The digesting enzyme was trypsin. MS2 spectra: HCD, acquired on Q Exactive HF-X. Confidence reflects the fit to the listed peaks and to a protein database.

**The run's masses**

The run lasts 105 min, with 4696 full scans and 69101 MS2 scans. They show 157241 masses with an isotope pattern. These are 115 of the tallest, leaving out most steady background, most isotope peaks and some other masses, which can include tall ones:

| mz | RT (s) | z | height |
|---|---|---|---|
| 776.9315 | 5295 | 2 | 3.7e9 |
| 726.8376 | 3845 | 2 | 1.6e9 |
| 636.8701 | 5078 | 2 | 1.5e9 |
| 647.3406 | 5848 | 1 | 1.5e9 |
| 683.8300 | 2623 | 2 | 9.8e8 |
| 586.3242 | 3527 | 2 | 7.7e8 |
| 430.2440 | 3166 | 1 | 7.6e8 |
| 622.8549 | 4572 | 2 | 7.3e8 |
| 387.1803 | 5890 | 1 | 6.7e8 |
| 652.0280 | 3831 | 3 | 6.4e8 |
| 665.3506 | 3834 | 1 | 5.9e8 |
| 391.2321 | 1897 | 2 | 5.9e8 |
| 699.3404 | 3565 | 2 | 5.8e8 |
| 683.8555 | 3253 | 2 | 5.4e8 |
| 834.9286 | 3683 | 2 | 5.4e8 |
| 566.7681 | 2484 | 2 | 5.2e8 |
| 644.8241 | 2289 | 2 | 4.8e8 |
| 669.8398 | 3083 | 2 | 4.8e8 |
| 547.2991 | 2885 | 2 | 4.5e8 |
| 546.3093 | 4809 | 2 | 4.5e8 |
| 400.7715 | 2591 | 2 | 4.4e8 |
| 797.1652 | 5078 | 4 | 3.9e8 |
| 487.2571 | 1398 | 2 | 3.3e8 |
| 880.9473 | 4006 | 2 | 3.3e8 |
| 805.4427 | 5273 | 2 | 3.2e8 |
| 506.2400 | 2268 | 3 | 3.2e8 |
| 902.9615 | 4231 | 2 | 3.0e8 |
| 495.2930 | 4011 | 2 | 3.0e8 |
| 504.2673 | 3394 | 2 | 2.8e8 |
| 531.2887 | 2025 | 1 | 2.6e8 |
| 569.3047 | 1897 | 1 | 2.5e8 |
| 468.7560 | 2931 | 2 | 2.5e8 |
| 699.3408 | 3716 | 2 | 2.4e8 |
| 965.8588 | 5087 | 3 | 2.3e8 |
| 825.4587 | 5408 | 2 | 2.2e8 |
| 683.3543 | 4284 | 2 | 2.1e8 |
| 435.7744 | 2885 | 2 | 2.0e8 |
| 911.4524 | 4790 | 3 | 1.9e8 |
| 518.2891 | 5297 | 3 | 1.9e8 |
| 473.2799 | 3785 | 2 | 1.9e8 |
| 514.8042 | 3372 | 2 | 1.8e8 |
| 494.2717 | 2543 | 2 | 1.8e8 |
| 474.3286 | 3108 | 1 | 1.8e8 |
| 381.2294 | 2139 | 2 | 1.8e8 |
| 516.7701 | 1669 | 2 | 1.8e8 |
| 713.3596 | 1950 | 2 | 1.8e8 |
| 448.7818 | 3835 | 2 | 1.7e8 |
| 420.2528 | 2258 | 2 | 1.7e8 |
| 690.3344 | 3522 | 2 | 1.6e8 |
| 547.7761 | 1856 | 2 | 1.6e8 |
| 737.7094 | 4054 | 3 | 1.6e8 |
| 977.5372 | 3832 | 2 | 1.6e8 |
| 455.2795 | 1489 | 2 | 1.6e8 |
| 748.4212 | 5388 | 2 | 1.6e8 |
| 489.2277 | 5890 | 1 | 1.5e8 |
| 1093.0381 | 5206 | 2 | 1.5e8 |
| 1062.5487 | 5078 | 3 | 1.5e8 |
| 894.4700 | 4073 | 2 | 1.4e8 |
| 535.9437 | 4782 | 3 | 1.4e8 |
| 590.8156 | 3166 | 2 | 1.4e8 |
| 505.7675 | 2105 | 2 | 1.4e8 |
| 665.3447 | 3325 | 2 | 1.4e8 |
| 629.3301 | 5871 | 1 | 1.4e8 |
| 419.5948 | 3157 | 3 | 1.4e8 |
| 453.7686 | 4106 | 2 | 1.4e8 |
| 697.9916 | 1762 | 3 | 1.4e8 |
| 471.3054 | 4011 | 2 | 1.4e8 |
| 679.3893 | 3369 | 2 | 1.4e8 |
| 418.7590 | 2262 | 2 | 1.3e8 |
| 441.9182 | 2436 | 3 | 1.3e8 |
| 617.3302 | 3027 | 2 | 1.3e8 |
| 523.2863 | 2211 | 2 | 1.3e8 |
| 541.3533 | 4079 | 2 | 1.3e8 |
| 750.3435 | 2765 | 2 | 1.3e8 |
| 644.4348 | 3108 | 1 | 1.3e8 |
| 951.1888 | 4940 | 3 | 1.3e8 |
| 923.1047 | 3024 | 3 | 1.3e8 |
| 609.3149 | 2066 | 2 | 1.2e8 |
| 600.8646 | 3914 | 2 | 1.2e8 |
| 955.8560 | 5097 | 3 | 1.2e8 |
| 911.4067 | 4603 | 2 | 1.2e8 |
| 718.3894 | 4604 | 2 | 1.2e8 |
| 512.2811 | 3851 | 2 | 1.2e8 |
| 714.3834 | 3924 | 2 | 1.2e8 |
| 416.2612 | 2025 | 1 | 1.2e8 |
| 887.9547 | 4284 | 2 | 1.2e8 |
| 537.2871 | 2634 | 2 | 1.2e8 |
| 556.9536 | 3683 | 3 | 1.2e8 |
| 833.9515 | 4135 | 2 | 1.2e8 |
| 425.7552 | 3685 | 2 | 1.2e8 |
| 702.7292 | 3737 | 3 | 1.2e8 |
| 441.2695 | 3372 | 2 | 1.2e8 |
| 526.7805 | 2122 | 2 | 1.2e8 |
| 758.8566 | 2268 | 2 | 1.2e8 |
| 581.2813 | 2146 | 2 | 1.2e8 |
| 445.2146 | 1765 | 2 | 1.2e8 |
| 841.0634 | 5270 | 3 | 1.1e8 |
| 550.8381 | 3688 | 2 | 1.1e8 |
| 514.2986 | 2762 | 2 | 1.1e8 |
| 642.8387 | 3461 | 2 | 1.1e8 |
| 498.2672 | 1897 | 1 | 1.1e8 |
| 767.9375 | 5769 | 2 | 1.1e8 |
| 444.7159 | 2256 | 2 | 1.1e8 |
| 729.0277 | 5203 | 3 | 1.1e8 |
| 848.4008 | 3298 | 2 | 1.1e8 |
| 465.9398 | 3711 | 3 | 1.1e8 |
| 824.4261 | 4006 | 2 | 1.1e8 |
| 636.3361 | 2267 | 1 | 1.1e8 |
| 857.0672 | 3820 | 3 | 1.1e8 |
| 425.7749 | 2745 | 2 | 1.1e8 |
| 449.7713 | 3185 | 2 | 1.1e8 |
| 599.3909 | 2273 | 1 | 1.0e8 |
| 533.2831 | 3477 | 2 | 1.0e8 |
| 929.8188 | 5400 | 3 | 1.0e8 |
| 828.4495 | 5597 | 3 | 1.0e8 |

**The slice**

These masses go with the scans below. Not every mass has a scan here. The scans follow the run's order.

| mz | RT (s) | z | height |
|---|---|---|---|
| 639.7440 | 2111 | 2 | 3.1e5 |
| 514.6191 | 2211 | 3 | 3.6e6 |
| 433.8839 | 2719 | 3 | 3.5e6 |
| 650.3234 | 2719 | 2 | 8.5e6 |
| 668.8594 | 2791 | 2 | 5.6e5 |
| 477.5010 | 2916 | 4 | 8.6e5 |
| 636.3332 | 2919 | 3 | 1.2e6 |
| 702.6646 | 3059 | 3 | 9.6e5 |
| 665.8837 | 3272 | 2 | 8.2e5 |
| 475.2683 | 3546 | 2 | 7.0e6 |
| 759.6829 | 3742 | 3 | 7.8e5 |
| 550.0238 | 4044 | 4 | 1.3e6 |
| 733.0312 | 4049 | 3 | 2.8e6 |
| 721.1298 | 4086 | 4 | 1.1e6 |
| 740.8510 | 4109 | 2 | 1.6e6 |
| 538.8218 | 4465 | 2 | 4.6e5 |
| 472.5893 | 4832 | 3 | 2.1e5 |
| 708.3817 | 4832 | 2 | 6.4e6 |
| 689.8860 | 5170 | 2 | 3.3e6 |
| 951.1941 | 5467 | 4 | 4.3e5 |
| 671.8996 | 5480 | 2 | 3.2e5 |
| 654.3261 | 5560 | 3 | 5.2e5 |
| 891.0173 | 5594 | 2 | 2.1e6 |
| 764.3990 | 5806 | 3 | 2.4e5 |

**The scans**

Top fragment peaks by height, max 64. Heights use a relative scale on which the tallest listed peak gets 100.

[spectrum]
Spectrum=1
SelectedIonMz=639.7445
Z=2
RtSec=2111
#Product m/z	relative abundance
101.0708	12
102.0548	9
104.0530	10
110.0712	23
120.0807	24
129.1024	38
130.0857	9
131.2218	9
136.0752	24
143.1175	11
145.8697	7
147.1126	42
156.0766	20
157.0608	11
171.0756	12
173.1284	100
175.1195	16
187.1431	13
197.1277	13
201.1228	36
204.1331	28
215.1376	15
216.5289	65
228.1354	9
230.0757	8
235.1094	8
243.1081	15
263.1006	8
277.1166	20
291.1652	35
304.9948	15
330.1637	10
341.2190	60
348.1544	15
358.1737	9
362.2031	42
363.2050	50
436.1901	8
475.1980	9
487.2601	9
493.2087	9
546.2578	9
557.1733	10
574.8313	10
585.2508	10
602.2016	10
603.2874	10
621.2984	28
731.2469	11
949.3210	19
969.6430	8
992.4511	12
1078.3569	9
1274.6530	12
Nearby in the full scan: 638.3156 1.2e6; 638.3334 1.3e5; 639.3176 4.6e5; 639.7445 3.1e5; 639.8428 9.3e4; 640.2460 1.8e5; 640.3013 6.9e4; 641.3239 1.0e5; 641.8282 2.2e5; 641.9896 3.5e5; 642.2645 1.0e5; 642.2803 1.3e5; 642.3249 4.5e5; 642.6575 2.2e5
Peptide call: unidentified

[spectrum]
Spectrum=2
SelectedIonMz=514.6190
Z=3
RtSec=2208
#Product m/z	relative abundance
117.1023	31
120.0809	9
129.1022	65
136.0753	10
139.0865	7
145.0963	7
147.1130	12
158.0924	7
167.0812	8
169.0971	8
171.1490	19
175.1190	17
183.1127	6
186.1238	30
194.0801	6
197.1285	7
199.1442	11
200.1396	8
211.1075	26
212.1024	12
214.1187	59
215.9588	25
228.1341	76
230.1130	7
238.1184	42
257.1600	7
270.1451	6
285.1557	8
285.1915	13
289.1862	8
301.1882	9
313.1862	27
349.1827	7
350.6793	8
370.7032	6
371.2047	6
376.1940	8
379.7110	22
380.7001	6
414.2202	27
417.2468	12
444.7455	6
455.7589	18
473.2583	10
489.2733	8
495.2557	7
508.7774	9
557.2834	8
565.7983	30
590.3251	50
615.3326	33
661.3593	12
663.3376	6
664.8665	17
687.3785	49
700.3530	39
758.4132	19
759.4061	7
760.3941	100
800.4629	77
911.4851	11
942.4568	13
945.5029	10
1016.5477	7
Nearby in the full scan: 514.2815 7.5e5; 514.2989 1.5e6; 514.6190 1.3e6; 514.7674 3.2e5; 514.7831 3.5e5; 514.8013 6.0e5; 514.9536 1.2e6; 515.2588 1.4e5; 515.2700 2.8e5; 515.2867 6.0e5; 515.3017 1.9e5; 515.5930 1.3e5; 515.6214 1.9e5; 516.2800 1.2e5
Peptide call: GVVVNAGGKPSNISSR
Chance of being right: 80%
Close rivals: -
Ion assignments: 175.12 y1 +R | 349.18 y3 +SS | 663.34 y6 +SNI | 760.39 y7 +P | 380.70 y7 2+ | 444.75 y8 2+ +K | 945.50 y9 +G | 473.26 y9 2+ | 158.09 y1-NH3 | 139.09 b2-H2O | 129.10 a2

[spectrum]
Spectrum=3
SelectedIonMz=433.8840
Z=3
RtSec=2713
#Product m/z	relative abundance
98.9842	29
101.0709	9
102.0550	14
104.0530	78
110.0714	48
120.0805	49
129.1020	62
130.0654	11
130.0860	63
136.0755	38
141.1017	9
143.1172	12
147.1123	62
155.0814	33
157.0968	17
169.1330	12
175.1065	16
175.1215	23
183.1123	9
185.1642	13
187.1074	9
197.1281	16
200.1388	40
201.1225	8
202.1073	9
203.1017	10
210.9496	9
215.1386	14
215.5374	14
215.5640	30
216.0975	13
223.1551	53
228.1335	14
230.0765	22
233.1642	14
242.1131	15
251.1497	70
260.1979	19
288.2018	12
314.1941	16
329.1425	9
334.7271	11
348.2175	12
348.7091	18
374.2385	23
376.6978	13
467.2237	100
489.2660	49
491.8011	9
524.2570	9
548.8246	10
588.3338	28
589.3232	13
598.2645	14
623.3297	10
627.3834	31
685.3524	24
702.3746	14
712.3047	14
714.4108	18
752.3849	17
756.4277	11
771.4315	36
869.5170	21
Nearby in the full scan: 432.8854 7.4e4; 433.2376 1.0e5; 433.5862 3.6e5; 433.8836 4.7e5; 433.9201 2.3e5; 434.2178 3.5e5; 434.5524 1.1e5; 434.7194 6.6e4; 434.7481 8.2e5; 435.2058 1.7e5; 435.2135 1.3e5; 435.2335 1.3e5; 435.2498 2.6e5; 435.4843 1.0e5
Peptide call: no confident match

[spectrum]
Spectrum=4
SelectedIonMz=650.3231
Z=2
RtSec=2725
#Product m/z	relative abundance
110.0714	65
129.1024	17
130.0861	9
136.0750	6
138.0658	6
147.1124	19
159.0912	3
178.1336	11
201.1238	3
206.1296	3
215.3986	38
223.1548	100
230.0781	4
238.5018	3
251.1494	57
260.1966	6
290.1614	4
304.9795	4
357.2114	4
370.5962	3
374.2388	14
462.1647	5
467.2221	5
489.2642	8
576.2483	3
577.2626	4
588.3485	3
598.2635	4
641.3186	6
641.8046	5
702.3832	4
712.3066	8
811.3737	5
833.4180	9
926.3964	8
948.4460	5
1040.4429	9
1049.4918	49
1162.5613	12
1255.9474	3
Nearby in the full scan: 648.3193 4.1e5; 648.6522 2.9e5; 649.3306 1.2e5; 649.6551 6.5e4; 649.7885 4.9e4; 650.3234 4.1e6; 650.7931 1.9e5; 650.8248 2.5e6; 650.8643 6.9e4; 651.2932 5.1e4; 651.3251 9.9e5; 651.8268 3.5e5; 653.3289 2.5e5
Peptide call: not identified

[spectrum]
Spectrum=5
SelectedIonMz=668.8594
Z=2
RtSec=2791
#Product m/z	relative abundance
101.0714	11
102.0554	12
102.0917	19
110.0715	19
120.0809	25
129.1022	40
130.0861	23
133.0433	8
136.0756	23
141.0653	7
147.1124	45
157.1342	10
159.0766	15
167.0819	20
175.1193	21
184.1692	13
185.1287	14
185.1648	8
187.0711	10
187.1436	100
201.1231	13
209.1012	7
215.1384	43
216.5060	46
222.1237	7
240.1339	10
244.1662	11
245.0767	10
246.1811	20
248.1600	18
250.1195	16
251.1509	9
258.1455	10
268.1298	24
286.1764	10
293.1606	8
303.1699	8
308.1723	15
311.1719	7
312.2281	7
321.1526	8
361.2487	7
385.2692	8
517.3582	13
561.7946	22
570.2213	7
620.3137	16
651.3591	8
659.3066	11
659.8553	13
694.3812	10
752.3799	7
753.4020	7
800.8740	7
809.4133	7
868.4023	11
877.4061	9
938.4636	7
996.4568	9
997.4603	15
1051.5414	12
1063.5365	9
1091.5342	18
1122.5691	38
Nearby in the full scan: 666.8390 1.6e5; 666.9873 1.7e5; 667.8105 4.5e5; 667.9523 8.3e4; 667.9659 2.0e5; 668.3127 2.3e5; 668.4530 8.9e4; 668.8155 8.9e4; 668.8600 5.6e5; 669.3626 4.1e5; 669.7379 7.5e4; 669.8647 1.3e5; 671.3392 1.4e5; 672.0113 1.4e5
Peptide call: TIALEDRYEVK
Chance of being right: 99%
Close rivals: -
Ion assignments: 147.11 y1 +K | 246.18 y2 +V | 694.38 y5 +RYE | 809.41 y6 +D | 938.46 y7 +E | 1051.54 y8 +L | 1122.57 y9 +A | 561.79 y9 2+ | 215.14 b2 +TI | 286.18 b3 +A | 1091.53 b9 | 129.10 y1-H2O | 130.09 y1-NH3 | 187.14 a2 | 1063.54 a9 | 659.86 p-H2O 2+ | 102.06 immonium E | 136.08 immonium Y

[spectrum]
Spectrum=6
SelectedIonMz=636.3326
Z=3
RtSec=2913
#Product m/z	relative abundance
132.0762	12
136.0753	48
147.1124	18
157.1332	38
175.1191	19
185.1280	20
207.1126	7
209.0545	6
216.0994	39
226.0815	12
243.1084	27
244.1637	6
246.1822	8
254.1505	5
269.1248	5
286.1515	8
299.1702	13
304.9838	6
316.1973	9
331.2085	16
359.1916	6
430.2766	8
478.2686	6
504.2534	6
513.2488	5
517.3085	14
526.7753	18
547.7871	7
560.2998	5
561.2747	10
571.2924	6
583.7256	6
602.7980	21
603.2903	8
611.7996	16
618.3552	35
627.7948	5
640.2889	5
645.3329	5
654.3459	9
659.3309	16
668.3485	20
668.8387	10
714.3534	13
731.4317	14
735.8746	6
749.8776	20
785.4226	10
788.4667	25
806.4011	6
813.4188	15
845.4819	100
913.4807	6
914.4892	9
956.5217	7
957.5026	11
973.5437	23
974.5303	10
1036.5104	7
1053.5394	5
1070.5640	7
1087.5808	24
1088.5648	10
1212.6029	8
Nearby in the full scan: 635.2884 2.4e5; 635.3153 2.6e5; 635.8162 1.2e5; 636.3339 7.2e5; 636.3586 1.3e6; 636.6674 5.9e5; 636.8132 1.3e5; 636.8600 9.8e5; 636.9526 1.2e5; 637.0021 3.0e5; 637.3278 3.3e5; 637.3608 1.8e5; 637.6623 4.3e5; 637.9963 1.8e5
Peptide call: ERPPYAVHGNTLYYVK
Chance of being right: 99%
Close rivals: -
Ion assignments: 147.11 y1 +K | 246.18 y2 +V | 957.50 y8 | 547.79 y9 2+ +H | 286.15 b2 +ER | 714.35 b6 | 813.42 b7 +V | 504.25 b9 2+ +HG | 561.27 b10 2+ +N | 611.80 b11 2+ +T | 668.35 b12 2+ +L | 749.88 b13 2+ +Y | 269.12 b2-NH3 | 602.80 b11-H2O 2+ | 603.29 b11-NH3 2+ | 659.33 b12-H2O 2+ | 136.08 immonium Y
Probably co-isolated: AINQGGLTSVGVR, 2+, precursor 636.36. Ions: 175.12 y1 | 185.13 b2 | 299.17 b3 | 331.21 y3 | 430.28 y4 | 517.31 y5 | 618.36 y6 | 845.48 y9 | 973.54 y10 | 1087.58 y11

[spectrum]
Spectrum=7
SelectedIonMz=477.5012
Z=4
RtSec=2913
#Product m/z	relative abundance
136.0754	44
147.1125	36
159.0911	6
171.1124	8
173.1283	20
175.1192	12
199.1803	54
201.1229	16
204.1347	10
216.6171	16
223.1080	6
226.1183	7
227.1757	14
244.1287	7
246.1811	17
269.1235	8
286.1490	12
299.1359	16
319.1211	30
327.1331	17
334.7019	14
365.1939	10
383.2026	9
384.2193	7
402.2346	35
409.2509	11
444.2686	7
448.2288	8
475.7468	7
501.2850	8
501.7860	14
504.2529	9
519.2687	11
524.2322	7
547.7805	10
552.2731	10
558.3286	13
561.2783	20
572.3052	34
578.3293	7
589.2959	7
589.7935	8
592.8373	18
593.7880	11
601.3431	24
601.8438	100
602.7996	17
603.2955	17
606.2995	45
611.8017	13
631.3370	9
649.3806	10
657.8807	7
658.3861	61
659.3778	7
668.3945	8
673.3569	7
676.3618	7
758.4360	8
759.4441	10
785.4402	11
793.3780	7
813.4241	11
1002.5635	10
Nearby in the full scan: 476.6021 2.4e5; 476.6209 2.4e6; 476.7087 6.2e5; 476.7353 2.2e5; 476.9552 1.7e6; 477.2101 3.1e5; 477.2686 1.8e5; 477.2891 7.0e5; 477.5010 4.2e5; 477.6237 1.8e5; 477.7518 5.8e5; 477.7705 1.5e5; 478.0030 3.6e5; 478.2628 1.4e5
Same neutral mass as scan 6, in a different charge state and at about the same time. Shared peaks include scan 6's b2, b7, b9 2+, b10 2+, b11 2+, y1, y2 and y9 2+.
Peptide call: ERPPYAVHGNTLYYVK
Chance of being right: 99%
Close rivals: -
Ion assignments: 147.11 y1 +K | 246.18 y2 +V | 409.25 y3 +Y | 572.31 y4 +Y | 547.78 y9 2+ | 286.15 b2 +ER | 383.20 b3 +P | 813.42 b7 | 475.75 b8 2+ +H | 504.25 b9 2+ +G | 561.28 b10 2+ +N | 611.80 b11 2+ +T | 269.12 b2-NH3 | 365.19 b3-H2O | 552.27 b10-H2O 2+ | 602.80 b11-H2O 2+ | 603.30 b11-NH3 2+ | 136.08 immonium Y

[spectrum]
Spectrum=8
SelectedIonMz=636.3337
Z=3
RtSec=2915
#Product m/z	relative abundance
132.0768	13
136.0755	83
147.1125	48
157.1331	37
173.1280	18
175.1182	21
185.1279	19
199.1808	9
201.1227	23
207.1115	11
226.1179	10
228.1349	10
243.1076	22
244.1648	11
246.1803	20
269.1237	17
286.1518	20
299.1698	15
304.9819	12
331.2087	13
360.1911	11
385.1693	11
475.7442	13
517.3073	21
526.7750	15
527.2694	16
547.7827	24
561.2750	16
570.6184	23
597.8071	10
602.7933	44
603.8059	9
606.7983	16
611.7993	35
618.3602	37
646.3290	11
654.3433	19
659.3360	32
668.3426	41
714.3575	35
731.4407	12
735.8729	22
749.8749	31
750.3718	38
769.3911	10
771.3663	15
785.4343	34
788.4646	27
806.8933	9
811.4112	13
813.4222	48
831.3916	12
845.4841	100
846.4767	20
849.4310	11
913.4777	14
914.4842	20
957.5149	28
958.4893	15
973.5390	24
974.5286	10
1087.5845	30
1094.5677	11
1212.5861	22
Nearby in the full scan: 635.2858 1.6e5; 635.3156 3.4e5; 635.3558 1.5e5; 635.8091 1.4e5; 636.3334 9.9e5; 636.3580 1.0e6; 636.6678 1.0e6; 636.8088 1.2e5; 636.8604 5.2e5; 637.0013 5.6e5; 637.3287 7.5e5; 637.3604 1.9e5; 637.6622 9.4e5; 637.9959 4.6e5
The same precursor as scan 6 and at about the same time. Shared peaks include scan 6's b7, b10 2+, b11 2+, b12 2+, b13 2+, y1, y2 and y9 2+.
Peptide call: ERPPYAVHGNTLYYVK
Chance of being right: 99%
Close rivals: -
Ion assignments: 147.11 y1 +K | 246.18 y2 +V | 1094.57 y9 | 547.78 y9 2+ | 811.41 y14 2+ | 286.15 b2 +ER | 714.36 b6 | 813.42 b7 +V | 475.74 b8 2+ +H | 561.28 b10 2+ +GN | 611.80 b11 2+ +T | 668.34 b12 2+ +L | 749.87 b13 2+ +Y | 269.12 b2-NH3 | 602.79 b11-H2O 2+ | 659.34 b12-H2O 2+ | 136.08 immonium Y | 750.37 b13 2+ iso1
Probably co-isolated: AINQGGLTSVGVR, 2+, precursor 636.36. Ions: 175.12 y1 | 185.13 b2 | 299.17 b3 | 331.21 y3 | 517.31 y5 | 731.44 y7 | 788.46 y8 | 845.48 y9 | 973.54 y10 | 1087.58 y11

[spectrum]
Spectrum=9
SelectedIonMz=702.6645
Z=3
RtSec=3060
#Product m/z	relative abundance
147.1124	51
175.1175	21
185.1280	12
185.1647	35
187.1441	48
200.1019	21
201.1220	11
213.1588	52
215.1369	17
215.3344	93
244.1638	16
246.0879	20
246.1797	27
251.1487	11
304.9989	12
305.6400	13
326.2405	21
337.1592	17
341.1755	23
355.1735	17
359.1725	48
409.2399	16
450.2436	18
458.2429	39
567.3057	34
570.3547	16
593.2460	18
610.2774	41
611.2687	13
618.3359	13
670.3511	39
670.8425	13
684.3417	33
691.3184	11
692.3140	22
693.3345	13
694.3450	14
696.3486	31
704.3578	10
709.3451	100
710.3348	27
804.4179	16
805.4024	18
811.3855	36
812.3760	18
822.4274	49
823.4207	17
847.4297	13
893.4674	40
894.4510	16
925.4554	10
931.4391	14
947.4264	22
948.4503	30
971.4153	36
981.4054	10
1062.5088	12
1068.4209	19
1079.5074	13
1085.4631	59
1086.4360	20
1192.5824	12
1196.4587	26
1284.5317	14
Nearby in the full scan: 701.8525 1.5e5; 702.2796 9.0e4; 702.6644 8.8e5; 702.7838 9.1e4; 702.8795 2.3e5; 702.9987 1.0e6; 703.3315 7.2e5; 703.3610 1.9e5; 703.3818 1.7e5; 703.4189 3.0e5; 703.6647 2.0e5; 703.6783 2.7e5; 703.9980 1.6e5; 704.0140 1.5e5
Peptide call: QAHLC[Carbamidomethyl]VLAQNC[Carbamidomethyl]DEGTYVK
Chance of being right: 99%
Close rivals: -
Ion assignments: 147.11 y1 +K | 246.18 y2 +V | 409.24 y3 +Y | 567.31 y5 +GT | 696.35 y6 +E | 811.39 y7 +D | 971.42 y8 +C[Carbamidomethyl] | 1085.46 y9 +N | 1284.53 y11 +AQ | 200.10 b2 +QA | 337.16 b3 +H | 450.24 b4 +L | 610.28 b5 +C[Carbamidomethyl] | 305.64 b5 2+ | 709.35 b6 +V | 355.17 b6 2+ | 822.43 b7 +L | 893.47 b8 +A | 1068.42 y9-NH3 | 1196.46 y10-NH3 | 593.25 b5-NH3 | 691.32 b6-H2O | 692.31 b6-NH3 | 804.42 b7-H2O | 805.40 b7-NH3 | 185.13 int LA | 185.16 int VL-CO | 213.16 int VL | 251.15 int HL

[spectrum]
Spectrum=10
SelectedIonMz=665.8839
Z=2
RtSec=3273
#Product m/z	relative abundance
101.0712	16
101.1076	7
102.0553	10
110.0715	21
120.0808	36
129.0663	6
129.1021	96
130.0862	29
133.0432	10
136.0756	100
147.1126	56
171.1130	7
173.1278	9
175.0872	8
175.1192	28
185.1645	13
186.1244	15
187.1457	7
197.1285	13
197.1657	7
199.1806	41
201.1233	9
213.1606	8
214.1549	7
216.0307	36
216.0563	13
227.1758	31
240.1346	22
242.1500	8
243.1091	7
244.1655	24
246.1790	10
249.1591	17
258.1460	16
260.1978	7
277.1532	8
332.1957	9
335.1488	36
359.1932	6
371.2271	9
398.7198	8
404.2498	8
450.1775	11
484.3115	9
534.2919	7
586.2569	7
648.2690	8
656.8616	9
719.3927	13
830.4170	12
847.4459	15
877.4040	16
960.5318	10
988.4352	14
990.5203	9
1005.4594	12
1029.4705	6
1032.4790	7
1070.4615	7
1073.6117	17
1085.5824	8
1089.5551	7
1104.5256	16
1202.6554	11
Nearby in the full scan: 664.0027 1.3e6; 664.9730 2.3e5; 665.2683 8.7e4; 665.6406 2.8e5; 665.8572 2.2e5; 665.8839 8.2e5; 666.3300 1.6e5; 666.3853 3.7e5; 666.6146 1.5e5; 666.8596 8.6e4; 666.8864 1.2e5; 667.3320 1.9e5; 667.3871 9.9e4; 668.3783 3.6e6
Peptide call: KELIQSLDSAVK
Chance of being right: 99%
Close rivals: -
Ion assignments: 147.11 y1 +K | 246.18 y2 +V | 404.25 y4 +SA | 719.39 y7 +SLD | 847.45 y8 +Q | 960.53 y9 +I | 1073.61 y10 +L | 1202.66 y11 +E | 258.15 b2 +KE | 371.23 b3 +L | 484.31 b4 +I | 1085.58 b10 | 129.10 y1-H2O | 130.09 y1-NH3 | 830.42 y8-NH3 | 240.13 b2-H2O | 534.29 b10-H2O 2+ | 101.11 a1 | 101.07 immonium Q | 102.06 immonium E

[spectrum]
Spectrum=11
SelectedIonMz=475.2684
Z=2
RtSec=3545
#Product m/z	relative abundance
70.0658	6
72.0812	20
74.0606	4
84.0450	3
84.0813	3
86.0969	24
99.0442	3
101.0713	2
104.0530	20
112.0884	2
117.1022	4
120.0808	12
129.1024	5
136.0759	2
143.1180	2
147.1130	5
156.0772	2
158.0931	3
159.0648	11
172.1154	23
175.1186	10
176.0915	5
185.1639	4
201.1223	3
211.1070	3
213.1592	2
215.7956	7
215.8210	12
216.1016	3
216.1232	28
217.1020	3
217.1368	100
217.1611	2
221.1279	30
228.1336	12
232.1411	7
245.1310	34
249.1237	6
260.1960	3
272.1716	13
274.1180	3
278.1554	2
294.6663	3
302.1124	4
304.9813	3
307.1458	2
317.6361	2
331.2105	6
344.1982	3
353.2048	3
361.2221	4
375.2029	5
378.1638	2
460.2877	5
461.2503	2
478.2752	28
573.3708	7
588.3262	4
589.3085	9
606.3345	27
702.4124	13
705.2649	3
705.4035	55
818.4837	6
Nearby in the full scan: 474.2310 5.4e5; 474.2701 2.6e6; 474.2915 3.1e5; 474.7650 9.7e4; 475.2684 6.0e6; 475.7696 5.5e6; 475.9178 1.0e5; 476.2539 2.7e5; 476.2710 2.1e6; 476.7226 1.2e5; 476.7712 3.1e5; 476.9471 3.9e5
Peptide call: MIVQFVGR
Chance of being right: 99%
Close rivals: -
Ion assignments: 175.12 y1 +R | 232.14 y2 +G | 331.21 y3 +V | 478.28 y4 +F | 606.33 y5 +Q | 705.40 y6 +V | 353.20 y6 2+ | 818.48 y7 +I | 245.13 b2 +MI | 344.20 b3 +V | 158.09 y1-NH3 | 461.25 y4-NH3 | 589.31 y5-NH3 | 217.14 a2 | 185.16 int IV-CO | 213.16 int IV | 228.13 int VQ | 375.20 int VQF | 72.08 immonium V | 84.05 immonium Q-NH3 | 86.10 immonium L/I | 101.07 immonium Q | 104.05 immonium M | 120.08 immonium F

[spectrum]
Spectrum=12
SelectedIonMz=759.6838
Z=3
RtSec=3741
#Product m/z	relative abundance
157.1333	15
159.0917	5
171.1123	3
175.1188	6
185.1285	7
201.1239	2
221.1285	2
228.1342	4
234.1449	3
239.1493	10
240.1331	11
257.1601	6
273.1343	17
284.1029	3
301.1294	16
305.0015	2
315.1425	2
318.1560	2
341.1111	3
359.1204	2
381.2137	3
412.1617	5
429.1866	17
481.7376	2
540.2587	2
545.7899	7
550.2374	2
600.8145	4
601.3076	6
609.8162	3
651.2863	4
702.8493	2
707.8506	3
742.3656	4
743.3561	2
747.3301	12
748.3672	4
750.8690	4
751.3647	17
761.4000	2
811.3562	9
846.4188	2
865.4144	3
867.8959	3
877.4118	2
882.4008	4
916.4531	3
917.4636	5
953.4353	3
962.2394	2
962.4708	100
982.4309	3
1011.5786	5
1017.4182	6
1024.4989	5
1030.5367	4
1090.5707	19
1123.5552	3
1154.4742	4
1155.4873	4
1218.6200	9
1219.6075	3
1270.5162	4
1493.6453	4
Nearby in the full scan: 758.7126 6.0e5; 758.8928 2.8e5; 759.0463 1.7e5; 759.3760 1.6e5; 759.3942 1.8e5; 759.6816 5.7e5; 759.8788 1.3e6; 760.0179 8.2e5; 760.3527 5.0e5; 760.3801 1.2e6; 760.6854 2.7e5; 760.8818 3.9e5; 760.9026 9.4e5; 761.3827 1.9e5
Peptide call: AIENDLGAPELHGGDYEDFSK
Chance of being right: 90%
Close rivals: -
Ion assignments: 234.14 y2 +SK | 381.21 y3 +F | 1017.42 y9 | 1154.47 y10 +H | 1493.65 y13 +PEL | 747.33 y13 2+ | 811.36 y15 2+ +GA | 867.90 y16 2+ +L | 982.43 y18 2+ +ND | 185.13 b2 +AI | 1123.56 b11 | 882.40 b17-H2O 2+ | 157.13 a2 | 1155.49 y10 iso1

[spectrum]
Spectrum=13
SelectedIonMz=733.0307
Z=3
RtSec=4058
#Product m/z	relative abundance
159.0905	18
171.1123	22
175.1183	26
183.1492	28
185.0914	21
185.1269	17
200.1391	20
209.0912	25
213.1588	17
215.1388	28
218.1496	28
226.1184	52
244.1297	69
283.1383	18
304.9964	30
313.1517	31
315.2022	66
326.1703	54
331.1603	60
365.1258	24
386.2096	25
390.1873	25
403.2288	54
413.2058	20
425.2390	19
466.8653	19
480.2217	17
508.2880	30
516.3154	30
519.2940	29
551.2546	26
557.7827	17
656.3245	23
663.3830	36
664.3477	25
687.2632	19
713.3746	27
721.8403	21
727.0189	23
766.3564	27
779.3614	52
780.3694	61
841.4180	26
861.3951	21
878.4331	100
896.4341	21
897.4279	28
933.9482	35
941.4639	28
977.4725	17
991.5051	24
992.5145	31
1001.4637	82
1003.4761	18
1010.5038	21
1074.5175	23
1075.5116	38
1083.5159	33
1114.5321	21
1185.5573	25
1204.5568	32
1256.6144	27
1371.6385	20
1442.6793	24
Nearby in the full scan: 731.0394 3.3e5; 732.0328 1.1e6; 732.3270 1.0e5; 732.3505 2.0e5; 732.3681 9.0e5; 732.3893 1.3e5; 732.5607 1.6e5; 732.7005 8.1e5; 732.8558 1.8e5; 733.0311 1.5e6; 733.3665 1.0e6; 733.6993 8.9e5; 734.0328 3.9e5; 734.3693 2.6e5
Peptide call: DKSPLDVADAAIC[Carbamidomethyl]QGHGFPAK
Chance of being right: 99%
Close rivals: -
Ion assignments: 218.15 y2 +AK | 315.20 y3 +P | 519.29 y5 +GF | 713.37 y7 +GH | 841.42 y8 +Q | 1001.46 y9 +C[Carbamidomethyl] | 1114.53 y10 +I | 557.78 y10 2+ | 1256.61 y12 +AA | 1371.64 y13 +D | 1442.68 y14 +A | 721.84 y14 2+ | 933.95 y18 2+ | 977.47 y19 2+ +S | 244.13 b2 +DK | 331.16 b3 +S | 656.32 b6 +PLD | 941.46 b9 +VAD | 1083.52 b11 +AA | 200.14 y2-H2O | 226.12 b2-H2O | 313.15 b3-H2O | 727.02 p-H2O 3+ | 326.17 int PLD | 425.24 int PLDV

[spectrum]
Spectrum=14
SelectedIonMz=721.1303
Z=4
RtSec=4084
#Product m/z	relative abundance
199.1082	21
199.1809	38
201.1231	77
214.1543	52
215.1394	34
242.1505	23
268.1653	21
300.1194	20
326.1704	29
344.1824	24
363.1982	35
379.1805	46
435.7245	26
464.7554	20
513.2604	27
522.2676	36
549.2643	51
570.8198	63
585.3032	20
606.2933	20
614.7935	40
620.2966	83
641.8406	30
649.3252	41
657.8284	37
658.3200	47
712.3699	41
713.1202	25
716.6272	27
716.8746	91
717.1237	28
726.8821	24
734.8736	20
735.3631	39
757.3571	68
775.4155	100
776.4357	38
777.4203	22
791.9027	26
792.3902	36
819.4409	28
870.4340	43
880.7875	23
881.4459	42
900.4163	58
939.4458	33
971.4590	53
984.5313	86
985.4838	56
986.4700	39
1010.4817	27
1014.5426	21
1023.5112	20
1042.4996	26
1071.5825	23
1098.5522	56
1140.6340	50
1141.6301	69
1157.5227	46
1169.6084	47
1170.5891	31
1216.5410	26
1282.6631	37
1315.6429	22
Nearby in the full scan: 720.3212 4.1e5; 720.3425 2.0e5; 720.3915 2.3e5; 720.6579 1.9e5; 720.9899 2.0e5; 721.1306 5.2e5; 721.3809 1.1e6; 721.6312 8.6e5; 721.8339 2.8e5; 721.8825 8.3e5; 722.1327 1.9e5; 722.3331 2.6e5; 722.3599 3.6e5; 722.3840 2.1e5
Peptide call: QISSHLGLHSASNPGILALDLHAADTSR
Chance of being right: 90%
Close rivals: -
Ion assignments: 363.20 y3 +TSR | 549.26 y5 +AD | 620.30 y6 +A | 757.36 y7 +H | 379.18 y7 2+ | 870.43 y8 +L | 435.72 y8 2+ | 985.48 y9 +D | 1098.55 y10 +L | 1169.61 y11 +A | 585.30 y11 2+ | 1282.66 y12 +L | 641.84 y12 2+ | 726.88 y14 2+ +GI | 775.42 y15 2+ +P | 1023.51 y20 2+ | 880.79 y26 3+ | 242.15 b2 +QI | 649.33 b6-NH3 | 819.44 b8-NH3 | 522.27 b10-NH3 2+ | 1315.64 b13-NH3 | 657.83 b13-H2O 2+ | 658.32 b13-NH3 2+ | 734.87 b15-H2O 2+ | 735.36 b15-NH3 2+ | 791.90 b16-NH3 2+ | 214.15 a2 | 716.63 p-H2O 4+ | 716.87 p-NH3 4+ | 201.12 int IS | 268.17 int PGI | 717.12 p-NH3 4+ iso1

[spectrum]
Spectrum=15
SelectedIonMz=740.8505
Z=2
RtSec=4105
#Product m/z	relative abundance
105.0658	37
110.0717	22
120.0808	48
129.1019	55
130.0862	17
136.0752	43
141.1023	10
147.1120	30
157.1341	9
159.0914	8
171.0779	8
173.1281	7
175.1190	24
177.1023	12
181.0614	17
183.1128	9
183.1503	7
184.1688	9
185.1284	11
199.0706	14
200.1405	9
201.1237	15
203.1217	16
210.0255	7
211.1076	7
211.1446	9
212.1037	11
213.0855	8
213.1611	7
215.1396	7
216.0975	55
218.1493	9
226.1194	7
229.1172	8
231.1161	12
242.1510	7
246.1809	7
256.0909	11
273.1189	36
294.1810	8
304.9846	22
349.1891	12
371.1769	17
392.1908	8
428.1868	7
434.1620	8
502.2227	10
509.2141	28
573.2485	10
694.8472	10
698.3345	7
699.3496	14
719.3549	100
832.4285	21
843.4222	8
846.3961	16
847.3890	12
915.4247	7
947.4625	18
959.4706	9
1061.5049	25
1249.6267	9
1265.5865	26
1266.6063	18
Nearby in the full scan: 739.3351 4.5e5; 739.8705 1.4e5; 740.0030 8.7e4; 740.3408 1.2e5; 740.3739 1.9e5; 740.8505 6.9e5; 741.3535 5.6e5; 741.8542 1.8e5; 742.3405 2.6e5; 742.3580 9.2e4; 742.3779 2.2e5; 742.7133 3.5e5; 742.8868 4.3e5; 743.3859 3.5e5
Peptide call: SQGFNDLPIC[Carbamidomethyl]MAK
Chance of being right: 99%
Close rivals: -
Ion assignments: 147.11 y1 +K | 218.15 y2 +A | 349.19 y3 +M | 509.21 y4 +C[Carbamidomethyl] | 719.35 y6 +PI | 832.43 y7 +L | 947.46 y8 +D | 1061.50 y9 +N | 1265.59 y11 +GF | 216.10 b2 +SQ | 273.12 b3 +G | 129.10 y1-H2O | 130.09 y1-NH3 | 201.12 y2-NH3 | 199.07 b2-NH3 | 256.09 b3-NH3 | 211.14 int LP | 229.12 int DL | 434.16 int GFND | 573.25 int PIC[Carbamidomethyl]MA | 120.08 immonium F

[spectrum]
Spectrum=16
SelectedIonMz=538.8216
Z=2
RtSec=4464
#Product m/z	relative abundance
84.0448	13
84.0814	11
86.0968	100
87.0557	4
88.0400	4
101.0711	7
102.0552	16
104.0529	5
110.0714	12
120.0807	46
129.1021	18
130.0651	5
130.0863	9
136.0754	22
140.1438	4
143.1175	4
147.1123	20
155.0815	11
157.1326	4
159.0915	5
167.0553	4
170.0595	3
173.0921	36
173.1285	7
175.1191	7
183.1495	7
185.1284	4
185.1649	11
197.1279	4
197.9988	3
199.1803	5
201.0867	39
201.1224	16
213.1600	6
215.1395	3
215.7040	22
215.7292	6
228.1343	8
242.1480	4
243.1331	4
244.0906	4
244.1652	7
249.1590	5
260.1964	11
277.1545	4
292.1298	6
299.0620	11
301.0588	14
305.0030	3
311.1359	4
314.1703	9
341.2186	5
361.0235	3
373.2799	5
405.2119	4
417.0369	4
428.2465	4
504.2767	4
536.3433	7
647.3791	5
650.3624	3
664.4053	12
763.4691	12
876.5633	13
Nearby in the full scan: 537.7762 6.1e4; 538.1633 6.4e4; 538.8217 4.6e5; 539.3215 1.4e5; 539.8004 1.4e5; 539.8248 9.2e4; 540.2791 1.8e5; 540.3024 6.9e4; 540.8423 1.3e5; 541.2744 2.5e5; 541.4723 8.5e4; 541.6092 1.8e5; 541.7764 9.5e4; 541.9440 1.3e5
Peptide call: AELVQYLLK
Chance of being right: 99%
Close rivals: -
Ion assignments: 147.11 y1 +K | 260.20 y2 +L | 373.28 y3 +L | 536.34 y4 +Y | 664.41 y5 +Q | 763.47 y6 +V | 201.09 b2 +AE | 314.17 b3 +L | 129.10 y1-H2O | 130.09 y1-NH3 | 647.38 y5-NH3 | 173.09 a2 | 185.16 int LV-CO | 213.16 int LV | 215.14 int EL-CO | 228.13 int VQ | 243.13 int EL | 249.16 int YL-CO | 277.15 int YL | 292.13 int QY | 341.22 int LVQ | 405.21 int QYL | 504.28 int LVQY | 84.04 immonium E-H2O | 84.08 immonium K-NH3 | 86.10 immonium L/I | 101.07 immonium Q | 102.06 immonium E | 136.08 immonium Y

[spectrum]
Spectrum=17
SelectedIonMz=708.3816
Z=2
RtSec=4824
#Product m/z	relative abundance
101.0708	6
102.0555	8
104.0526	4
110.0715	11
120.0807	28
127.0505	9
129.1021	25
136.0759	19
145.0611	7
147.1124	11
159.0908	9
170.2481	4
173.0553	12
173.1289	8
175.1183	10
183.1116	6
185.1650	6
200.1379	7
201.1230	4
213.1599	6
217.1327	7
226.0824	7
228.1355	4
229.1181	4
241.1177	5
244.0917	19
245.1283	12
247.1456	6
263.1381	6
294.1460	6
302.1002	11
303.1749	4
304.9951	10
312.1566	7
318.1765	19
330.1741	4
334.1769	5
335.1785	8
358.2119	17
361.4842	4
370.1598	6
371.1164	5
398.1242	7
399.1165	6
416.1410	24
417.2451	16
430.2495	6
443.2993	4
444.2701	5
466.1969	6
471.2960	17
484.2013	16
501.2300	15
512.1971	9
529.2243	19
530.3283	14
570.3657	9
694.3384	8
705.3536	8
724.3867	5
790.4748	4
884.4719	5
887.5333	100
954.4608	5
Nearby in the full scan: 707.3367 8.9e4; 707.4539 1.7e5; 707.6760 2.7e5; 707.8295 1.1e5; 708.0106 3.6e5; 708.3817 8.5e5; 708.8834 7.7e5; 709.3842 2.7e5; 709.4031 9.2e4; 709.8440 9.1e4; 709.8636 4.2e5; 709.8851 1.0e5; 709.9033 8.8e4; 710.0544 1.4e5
Peptide call: GDENIPFLLVGNK
Chance of being right: 99%
Close rivals: -
Ion assignments: 147.11 y1 +K | 318.18 y3 +GN | 417.25 y4 +V | 530.33 y5 +L | 790.47 y7 +FL | 887.53 y8 +P | 444.27 y8 2+ | 173.06 b2 +GD | 302.10 b3 +E | 416.14 b4 +N | 529.22 b5 +I | 129.10 y1-H2O | 399.12 b4-NH3 | 512.20 b5-NH3 | 145.06 a2 | 501.23 a5 | 185.17 int LV-CO | 200.14 int NI-CO | 213.16 int LV | 217.13 int PF-CO | 226.08 int EN-H2O | 228.14 int NI | 244.09 int EN | 245.13 int PF | 358.21 int IPF | 471.30 int IPFL | 570.37 int PFLLV | 102.06 immonium E | 120.08 immonium F

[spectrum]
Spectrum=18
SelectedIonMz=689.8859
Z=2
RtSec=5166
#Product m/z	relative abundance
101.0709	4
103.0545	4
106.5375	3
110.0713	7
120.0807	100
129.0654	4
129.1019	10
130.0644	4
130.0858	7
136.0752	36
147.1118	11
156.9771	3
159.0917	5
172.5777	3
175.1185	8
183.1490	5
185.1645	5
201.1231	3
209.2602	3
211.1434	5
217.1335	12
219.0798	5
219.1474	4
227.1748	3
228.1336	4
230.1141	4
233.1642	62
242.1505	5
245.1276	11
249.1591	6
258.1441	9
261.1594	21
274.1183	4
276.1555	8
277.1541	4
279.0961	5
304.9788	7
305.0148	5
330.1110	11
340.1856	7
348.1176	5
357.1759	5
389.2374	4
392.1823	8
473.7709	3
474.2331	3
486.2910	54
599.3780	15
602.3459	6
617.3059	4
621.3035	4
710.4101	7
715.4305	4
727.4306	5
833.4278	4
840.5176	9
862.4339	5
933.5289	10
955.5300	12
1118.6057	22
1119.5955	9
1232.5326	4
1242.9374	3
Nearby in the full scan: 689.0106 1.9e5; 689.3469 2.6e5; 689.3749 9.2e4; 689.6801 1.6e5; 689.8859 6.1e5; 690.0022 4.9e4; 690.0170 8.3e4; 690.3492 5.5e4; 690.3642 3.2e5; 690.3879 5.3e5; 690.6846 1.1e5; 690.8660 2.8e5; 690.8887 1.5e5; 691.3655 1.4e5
Peptide call: FLYDLQLPIEK
Chance of being right: 99%
Close rivals: -
Ion assignments: 147.11 y1 +K | 276.16 y2 +E | 389.24 y3 +I | 486.29 y4 +P | 599.38 y5 +L | 727.43 y6 +Q | 840.52 y7 +L | 955.53 y8 +D | 1118.61 y9 +Y | 261.16 b2 +FL | 129.10 y1-H2O | 130.09 y1-NH3 | 258.14 y2-H2O | 710.41 y6-NH3 | 233.16 a2 | 183.15 int LP-CO | 211.14 int LP | 242.15 int LQ | 249.16 int LY-CO | 277.15 int LY | 279.10 int YD | 340.19 int PIE | 357.18 int DLQ | 392.18 int LYD | 101.07 immonium Q | 120.08 immonium F | 136.08 immonium Y

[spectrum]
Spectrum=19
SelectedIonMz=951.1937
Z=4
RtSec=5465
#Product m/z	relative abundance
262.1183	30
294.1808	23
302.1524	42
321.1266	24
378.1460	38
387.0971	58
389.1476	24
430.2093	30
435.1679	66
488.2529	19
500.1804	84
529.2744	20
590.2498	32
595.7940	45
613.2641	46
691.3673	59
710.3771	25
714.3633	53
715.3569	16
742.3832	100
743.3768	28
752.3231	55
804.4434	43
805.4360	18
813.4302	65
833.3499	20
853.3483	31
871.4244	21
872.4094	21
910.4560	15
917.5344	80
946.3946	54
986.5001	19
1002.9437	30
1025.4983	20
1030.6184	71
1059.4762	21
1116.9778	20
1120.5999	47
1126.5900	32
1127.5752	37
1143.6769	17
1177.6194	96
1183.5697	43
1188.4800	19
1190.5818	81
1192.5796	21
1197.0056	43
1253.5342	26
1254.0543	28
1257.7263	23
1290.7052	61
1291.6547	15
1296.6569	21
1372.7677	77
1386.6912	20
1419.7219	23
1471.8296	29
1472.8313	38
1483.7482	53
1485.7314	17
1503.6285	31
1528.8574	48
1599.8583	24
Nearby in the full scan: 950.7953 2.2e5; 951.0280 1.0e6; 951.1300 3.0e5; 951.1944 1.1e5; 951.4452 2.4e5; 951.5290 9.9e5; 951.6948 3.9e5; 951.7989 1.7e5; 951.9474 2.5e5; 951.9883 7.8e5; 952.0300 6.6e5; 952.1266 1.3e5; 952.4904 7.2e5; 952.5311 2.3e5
Peptide call: IMRPTDVPDTGLLC[Carbamidomethyl]DLLWSDPDKDTNGWGENDR
Chance of being right: 90%
Close rivals: -
Ion assignments: 590.25 y5 | 833.35 y7 +GW | 1503.63 y13 | 752.32 y13 2+ | 853.35 y15 2+ +SD | 946.39 y16 2+ +W | 1002.94 y17 2+ +L | 1059.48 y18 2+ +L | 1116.98 y19 2+ +D | 1197.01 y20 2+ +C[Carbamidomethyl] | 1253.53 y21 2+ +L | 714.36 b6 | 813.43 b7 +V | 1025.50 b9 +PD | 1183.57 b11 +TG | 1296.66 b12 +L | 1188.48 y20-NH3 2+ | 389.15 int LC[Carbamidomethyl]D

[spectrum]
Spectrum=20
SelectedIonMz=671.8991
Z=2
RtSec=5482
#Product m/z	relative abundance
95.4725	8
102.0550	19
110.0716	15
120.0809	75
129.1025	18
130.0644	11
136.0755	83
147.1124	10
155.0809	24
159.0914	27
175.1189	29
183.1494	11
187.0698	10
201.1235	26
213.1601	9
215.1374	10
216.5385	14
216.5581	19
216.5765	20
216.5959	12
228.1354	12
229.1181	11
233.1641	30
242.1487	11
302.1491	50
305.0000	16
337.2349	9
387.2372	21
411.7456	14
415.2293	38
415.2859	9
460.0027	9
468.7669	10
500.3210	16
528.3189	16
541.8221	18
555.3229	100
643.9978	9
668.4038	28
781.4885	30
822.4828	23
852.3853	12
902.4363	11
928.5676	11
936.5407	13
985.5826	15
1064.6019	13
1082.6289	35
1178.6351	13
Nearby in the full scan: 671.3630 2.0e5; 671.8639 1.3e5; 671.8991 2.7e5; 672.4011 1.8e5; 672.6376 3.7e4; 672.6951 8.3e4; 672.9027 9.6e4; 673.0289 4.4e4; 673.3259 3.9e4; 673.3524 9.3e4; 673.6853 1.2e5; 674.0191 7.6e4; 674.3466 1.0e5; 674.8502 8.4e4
Peptide call: FLPGFLLPSPVR
Chance of being right: 99%
Close rivals: -
Ion assignments: 175.12 y1 +R | 555.32 y5 | 668.40 y6 +L | 781.49 y7 +L | 928.57 y8 +F | 985.58 y9 +G | 1082.63 y10 +P | 541.82 y10 2+ | 415.23 b4 | 233.16 a2 | 387.24 a4 | 302.15 int PGF | 528.32 int PGFLL | 120.08 immonium F

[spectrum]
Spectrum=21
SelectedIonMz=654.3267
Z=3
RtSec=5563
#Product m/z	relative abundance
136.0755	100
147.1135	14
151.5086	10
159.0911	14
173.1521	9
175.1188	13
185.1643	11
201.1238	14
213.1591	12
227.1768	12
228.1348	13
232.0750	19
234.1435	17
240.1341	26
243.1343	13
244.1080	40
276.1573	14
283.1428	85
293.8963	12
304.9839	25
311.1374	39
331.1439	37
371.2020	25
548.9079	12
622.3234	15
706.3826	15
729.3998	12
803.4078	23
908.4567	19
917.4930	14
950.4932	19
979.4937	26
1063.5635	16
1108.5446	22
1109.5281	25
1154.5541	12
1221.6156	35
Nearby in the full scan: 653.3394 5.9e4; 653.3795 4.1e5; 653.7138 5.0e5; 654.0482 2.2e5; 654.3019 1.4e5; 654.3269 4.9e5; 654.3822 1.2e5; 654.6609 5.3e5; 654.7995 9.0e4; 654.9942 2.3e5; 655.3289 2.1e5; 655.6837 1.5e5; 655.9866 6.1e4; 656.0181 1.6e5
Peptide call: FYVAC[Carbamidomethyl]VLEAFNYLHSK
Chance of being right: 99%
Close rivals: -
Ion assignments: 147.11 y1 +K | 234.14 y2 +S | 371.20 y3 +H | 908.46 y7 | 979.49 y8 +A | 1108.54 y9 +E | 1221.62 y10 +L | 311.14 b2 +FY | 283.14 a2 | 185.16 int VL-CO | 213.16 int VL | 232.08 int AC[Carbamidomethyl] | 243.13 int LE | 331.14 int VAC[Carbamidomethyl] | 136.08 immonium Y

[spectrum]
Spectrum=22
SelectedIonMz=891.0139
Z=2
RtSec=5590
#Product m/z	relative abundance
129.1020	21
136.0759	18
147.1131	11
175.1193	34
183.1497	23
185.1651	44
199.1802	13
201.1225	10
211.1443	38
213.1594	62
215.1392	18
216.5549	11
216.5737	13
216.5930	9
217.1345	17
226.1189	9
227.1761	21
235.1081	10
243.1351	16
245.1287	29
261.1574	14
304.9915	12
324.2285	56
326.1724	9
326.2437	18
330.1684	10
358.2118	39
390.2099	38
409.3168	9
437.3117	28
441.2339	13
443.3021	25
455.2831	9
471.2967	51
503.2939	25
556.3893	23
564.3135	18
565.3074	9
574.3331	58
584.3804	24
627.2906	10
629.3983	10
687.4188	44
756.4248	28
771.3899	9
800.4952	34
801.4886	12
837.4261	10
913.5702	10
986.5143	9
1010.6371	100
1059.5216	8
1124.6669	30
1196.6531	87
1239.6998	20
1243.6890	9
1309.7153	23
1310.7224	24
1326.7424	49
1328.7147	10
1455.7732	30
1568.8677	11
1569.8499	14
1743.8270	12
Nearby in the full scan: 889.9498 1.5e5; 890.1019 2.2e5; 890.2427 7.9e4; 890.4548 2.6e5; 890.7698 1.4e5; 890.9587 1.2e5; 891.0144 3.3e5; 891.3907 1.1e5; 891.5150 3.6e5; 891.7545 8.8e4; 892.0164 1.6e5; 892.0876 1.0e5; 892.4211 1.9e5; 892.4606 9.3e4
Peptide call: VLLESDNPIILALGTGR
Chance of being right: 99%
Close rivals: -
Ion assignments: 175.12 y1 +R | 390.21 y4 +GTG | 503.29 y5 +L | 574.33 y6 +A | 687.42 y7 +L | 800.50 y8 +I | 913.57 y9 +I | 1010.64 y10 +P | 1124.67 y11 +N | 1239.70 y12 +D | 1326.74 y13 +S | 1455.77 y14 +E | 1568.87 y15 +L | 213.16 b2 +VL | 326.24 b3 +L | 455.28 b4 +E | 771.39 b7 +SDN | 1309.72 y13-NH3 | 185.17 a2 | 183.15 int PI-CO | 199.18 int LL-CO | 211.14 int PI | 215.14 int LE-CO | 227.18 int LL | 243.14 int LE | 324.23 int PII | 330.17 int LES | 437.31 int PIIL | 1310.72 y13-NH3 iso1

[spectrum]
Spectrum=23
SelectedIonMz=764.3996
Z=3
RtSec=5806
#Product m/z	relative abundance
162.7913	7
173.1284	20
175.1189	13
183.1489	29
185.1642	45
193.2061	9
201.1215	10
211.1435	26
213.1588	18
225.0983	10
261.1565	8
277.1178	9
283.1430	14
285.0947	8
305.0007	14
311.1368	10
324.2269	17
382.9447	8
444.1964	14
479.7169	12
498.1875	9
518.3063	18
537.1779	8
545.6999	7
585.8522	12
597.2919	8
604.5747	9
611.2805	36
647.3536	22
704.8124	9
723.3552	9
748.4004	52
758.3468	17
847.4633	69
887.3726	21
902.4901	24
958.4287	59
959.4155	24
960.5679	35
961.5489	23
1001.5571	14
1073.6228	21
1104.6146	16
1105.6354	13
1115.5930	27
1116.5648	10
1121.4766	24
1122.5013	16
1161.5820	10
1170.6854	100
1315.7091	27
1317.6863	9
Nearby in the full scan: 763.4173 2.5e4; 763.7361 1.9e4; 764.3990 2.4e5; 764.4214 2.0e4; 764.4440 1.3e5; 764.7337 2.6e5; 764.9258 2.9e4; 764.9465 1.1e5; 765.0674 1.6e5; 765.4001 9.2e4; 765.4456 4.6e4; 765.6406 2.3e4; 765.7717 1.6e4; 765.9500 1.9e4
Peptide call: SHASDIFEAYPLLVTEMVLR
Chance of being right: 99%
Close rivals: -
Ion assignments: 175.12 y1 +R | 518.31 y4 +MVL | 647.35 y5 +E | 748.40 y6 +T | 847.46 y7 +V | 960.57 y8 +L | 1073.62 y9 +L | 1170.69 y10 +P | 585.85 y10 2+ | 225.10 b2 +SH | 498.19 b5 +ASD | 611.28 b6 +I | 758.35 b7 +F | 887.37 b8 +E | 444.20 b8 2+ | 958.43 b9 +A | 479.72 b9 2+ | 1121.48 b10 +Y | 173.13 int VT-CO | 183.15 int PL-CO | 185.16 int LV-CO | 201.12 int VT | 211.14 int PL | 213.16 int LV | 277.12 int FE | 324.23 int PLL

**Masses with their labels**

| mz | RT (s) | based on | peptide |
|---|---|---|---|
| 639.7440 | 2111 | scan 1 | unknown |
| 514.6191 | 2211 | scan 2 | GVVVNAGGKPSNISSR (uncertain) |
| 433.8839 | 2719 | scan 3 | unknown |
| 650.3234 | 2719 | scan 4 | unknown |
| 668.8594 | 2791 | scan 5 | TIALEDRYEVK |
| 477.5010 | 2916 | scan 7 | ERPPYAVHGNTLYYVK |
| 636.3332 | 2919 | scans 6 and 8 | ERPPYAVHGNTLYYVK |
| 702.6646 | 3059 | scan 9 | QAHLC[Carbamidomethyl]VLAQNC[Carbamidomethyl]DEGTYVK |
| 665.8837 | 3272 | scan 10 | KELIQSLDSAVK |
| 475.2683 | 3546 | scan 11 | MIVQFVGR |
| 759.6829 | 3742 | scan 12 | AIENDLGAPELHGGDYEDFSK |
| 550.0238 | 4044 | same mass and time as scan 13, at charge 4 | DKSPLDVADAAIC[Carbamidomethyl]QGHGFPAK |
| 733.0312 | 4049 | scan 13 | DKSPLDVADAAIC[Carbamidomethyl]QGHGFPAK |
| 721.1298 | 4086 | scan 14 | QISSHLGLHSASNPGILALDLHAADTSR |
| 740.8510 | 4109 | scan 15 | SQGFNDLPIC[Carbamidomethyl]MAK |
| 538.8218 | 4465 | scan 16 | AELVQYLLK |
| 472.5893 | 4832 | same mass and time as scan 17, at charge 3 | GDENIPFLLVGNK |
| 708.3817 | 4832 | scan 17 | GDENIPFLLVGNK |
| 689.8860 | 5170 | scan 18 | FLYDLQLPIEK |
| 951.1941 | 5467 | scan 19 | IMRPTDVPDTGLLC[Carbamidomethyl]DLLWSDPDKDTNGWGENDR |
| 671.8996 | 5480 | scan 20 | FLPGFLLPSPVR |
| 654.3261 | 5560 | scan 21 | FYVAC[Carbamidomethyl]VLEAFNYLHSK |
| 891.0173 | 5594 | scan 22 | VLLESDNPIILALGTGR |
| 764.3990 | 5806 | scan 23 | SHASDIFEAYPLLVTEMVLR |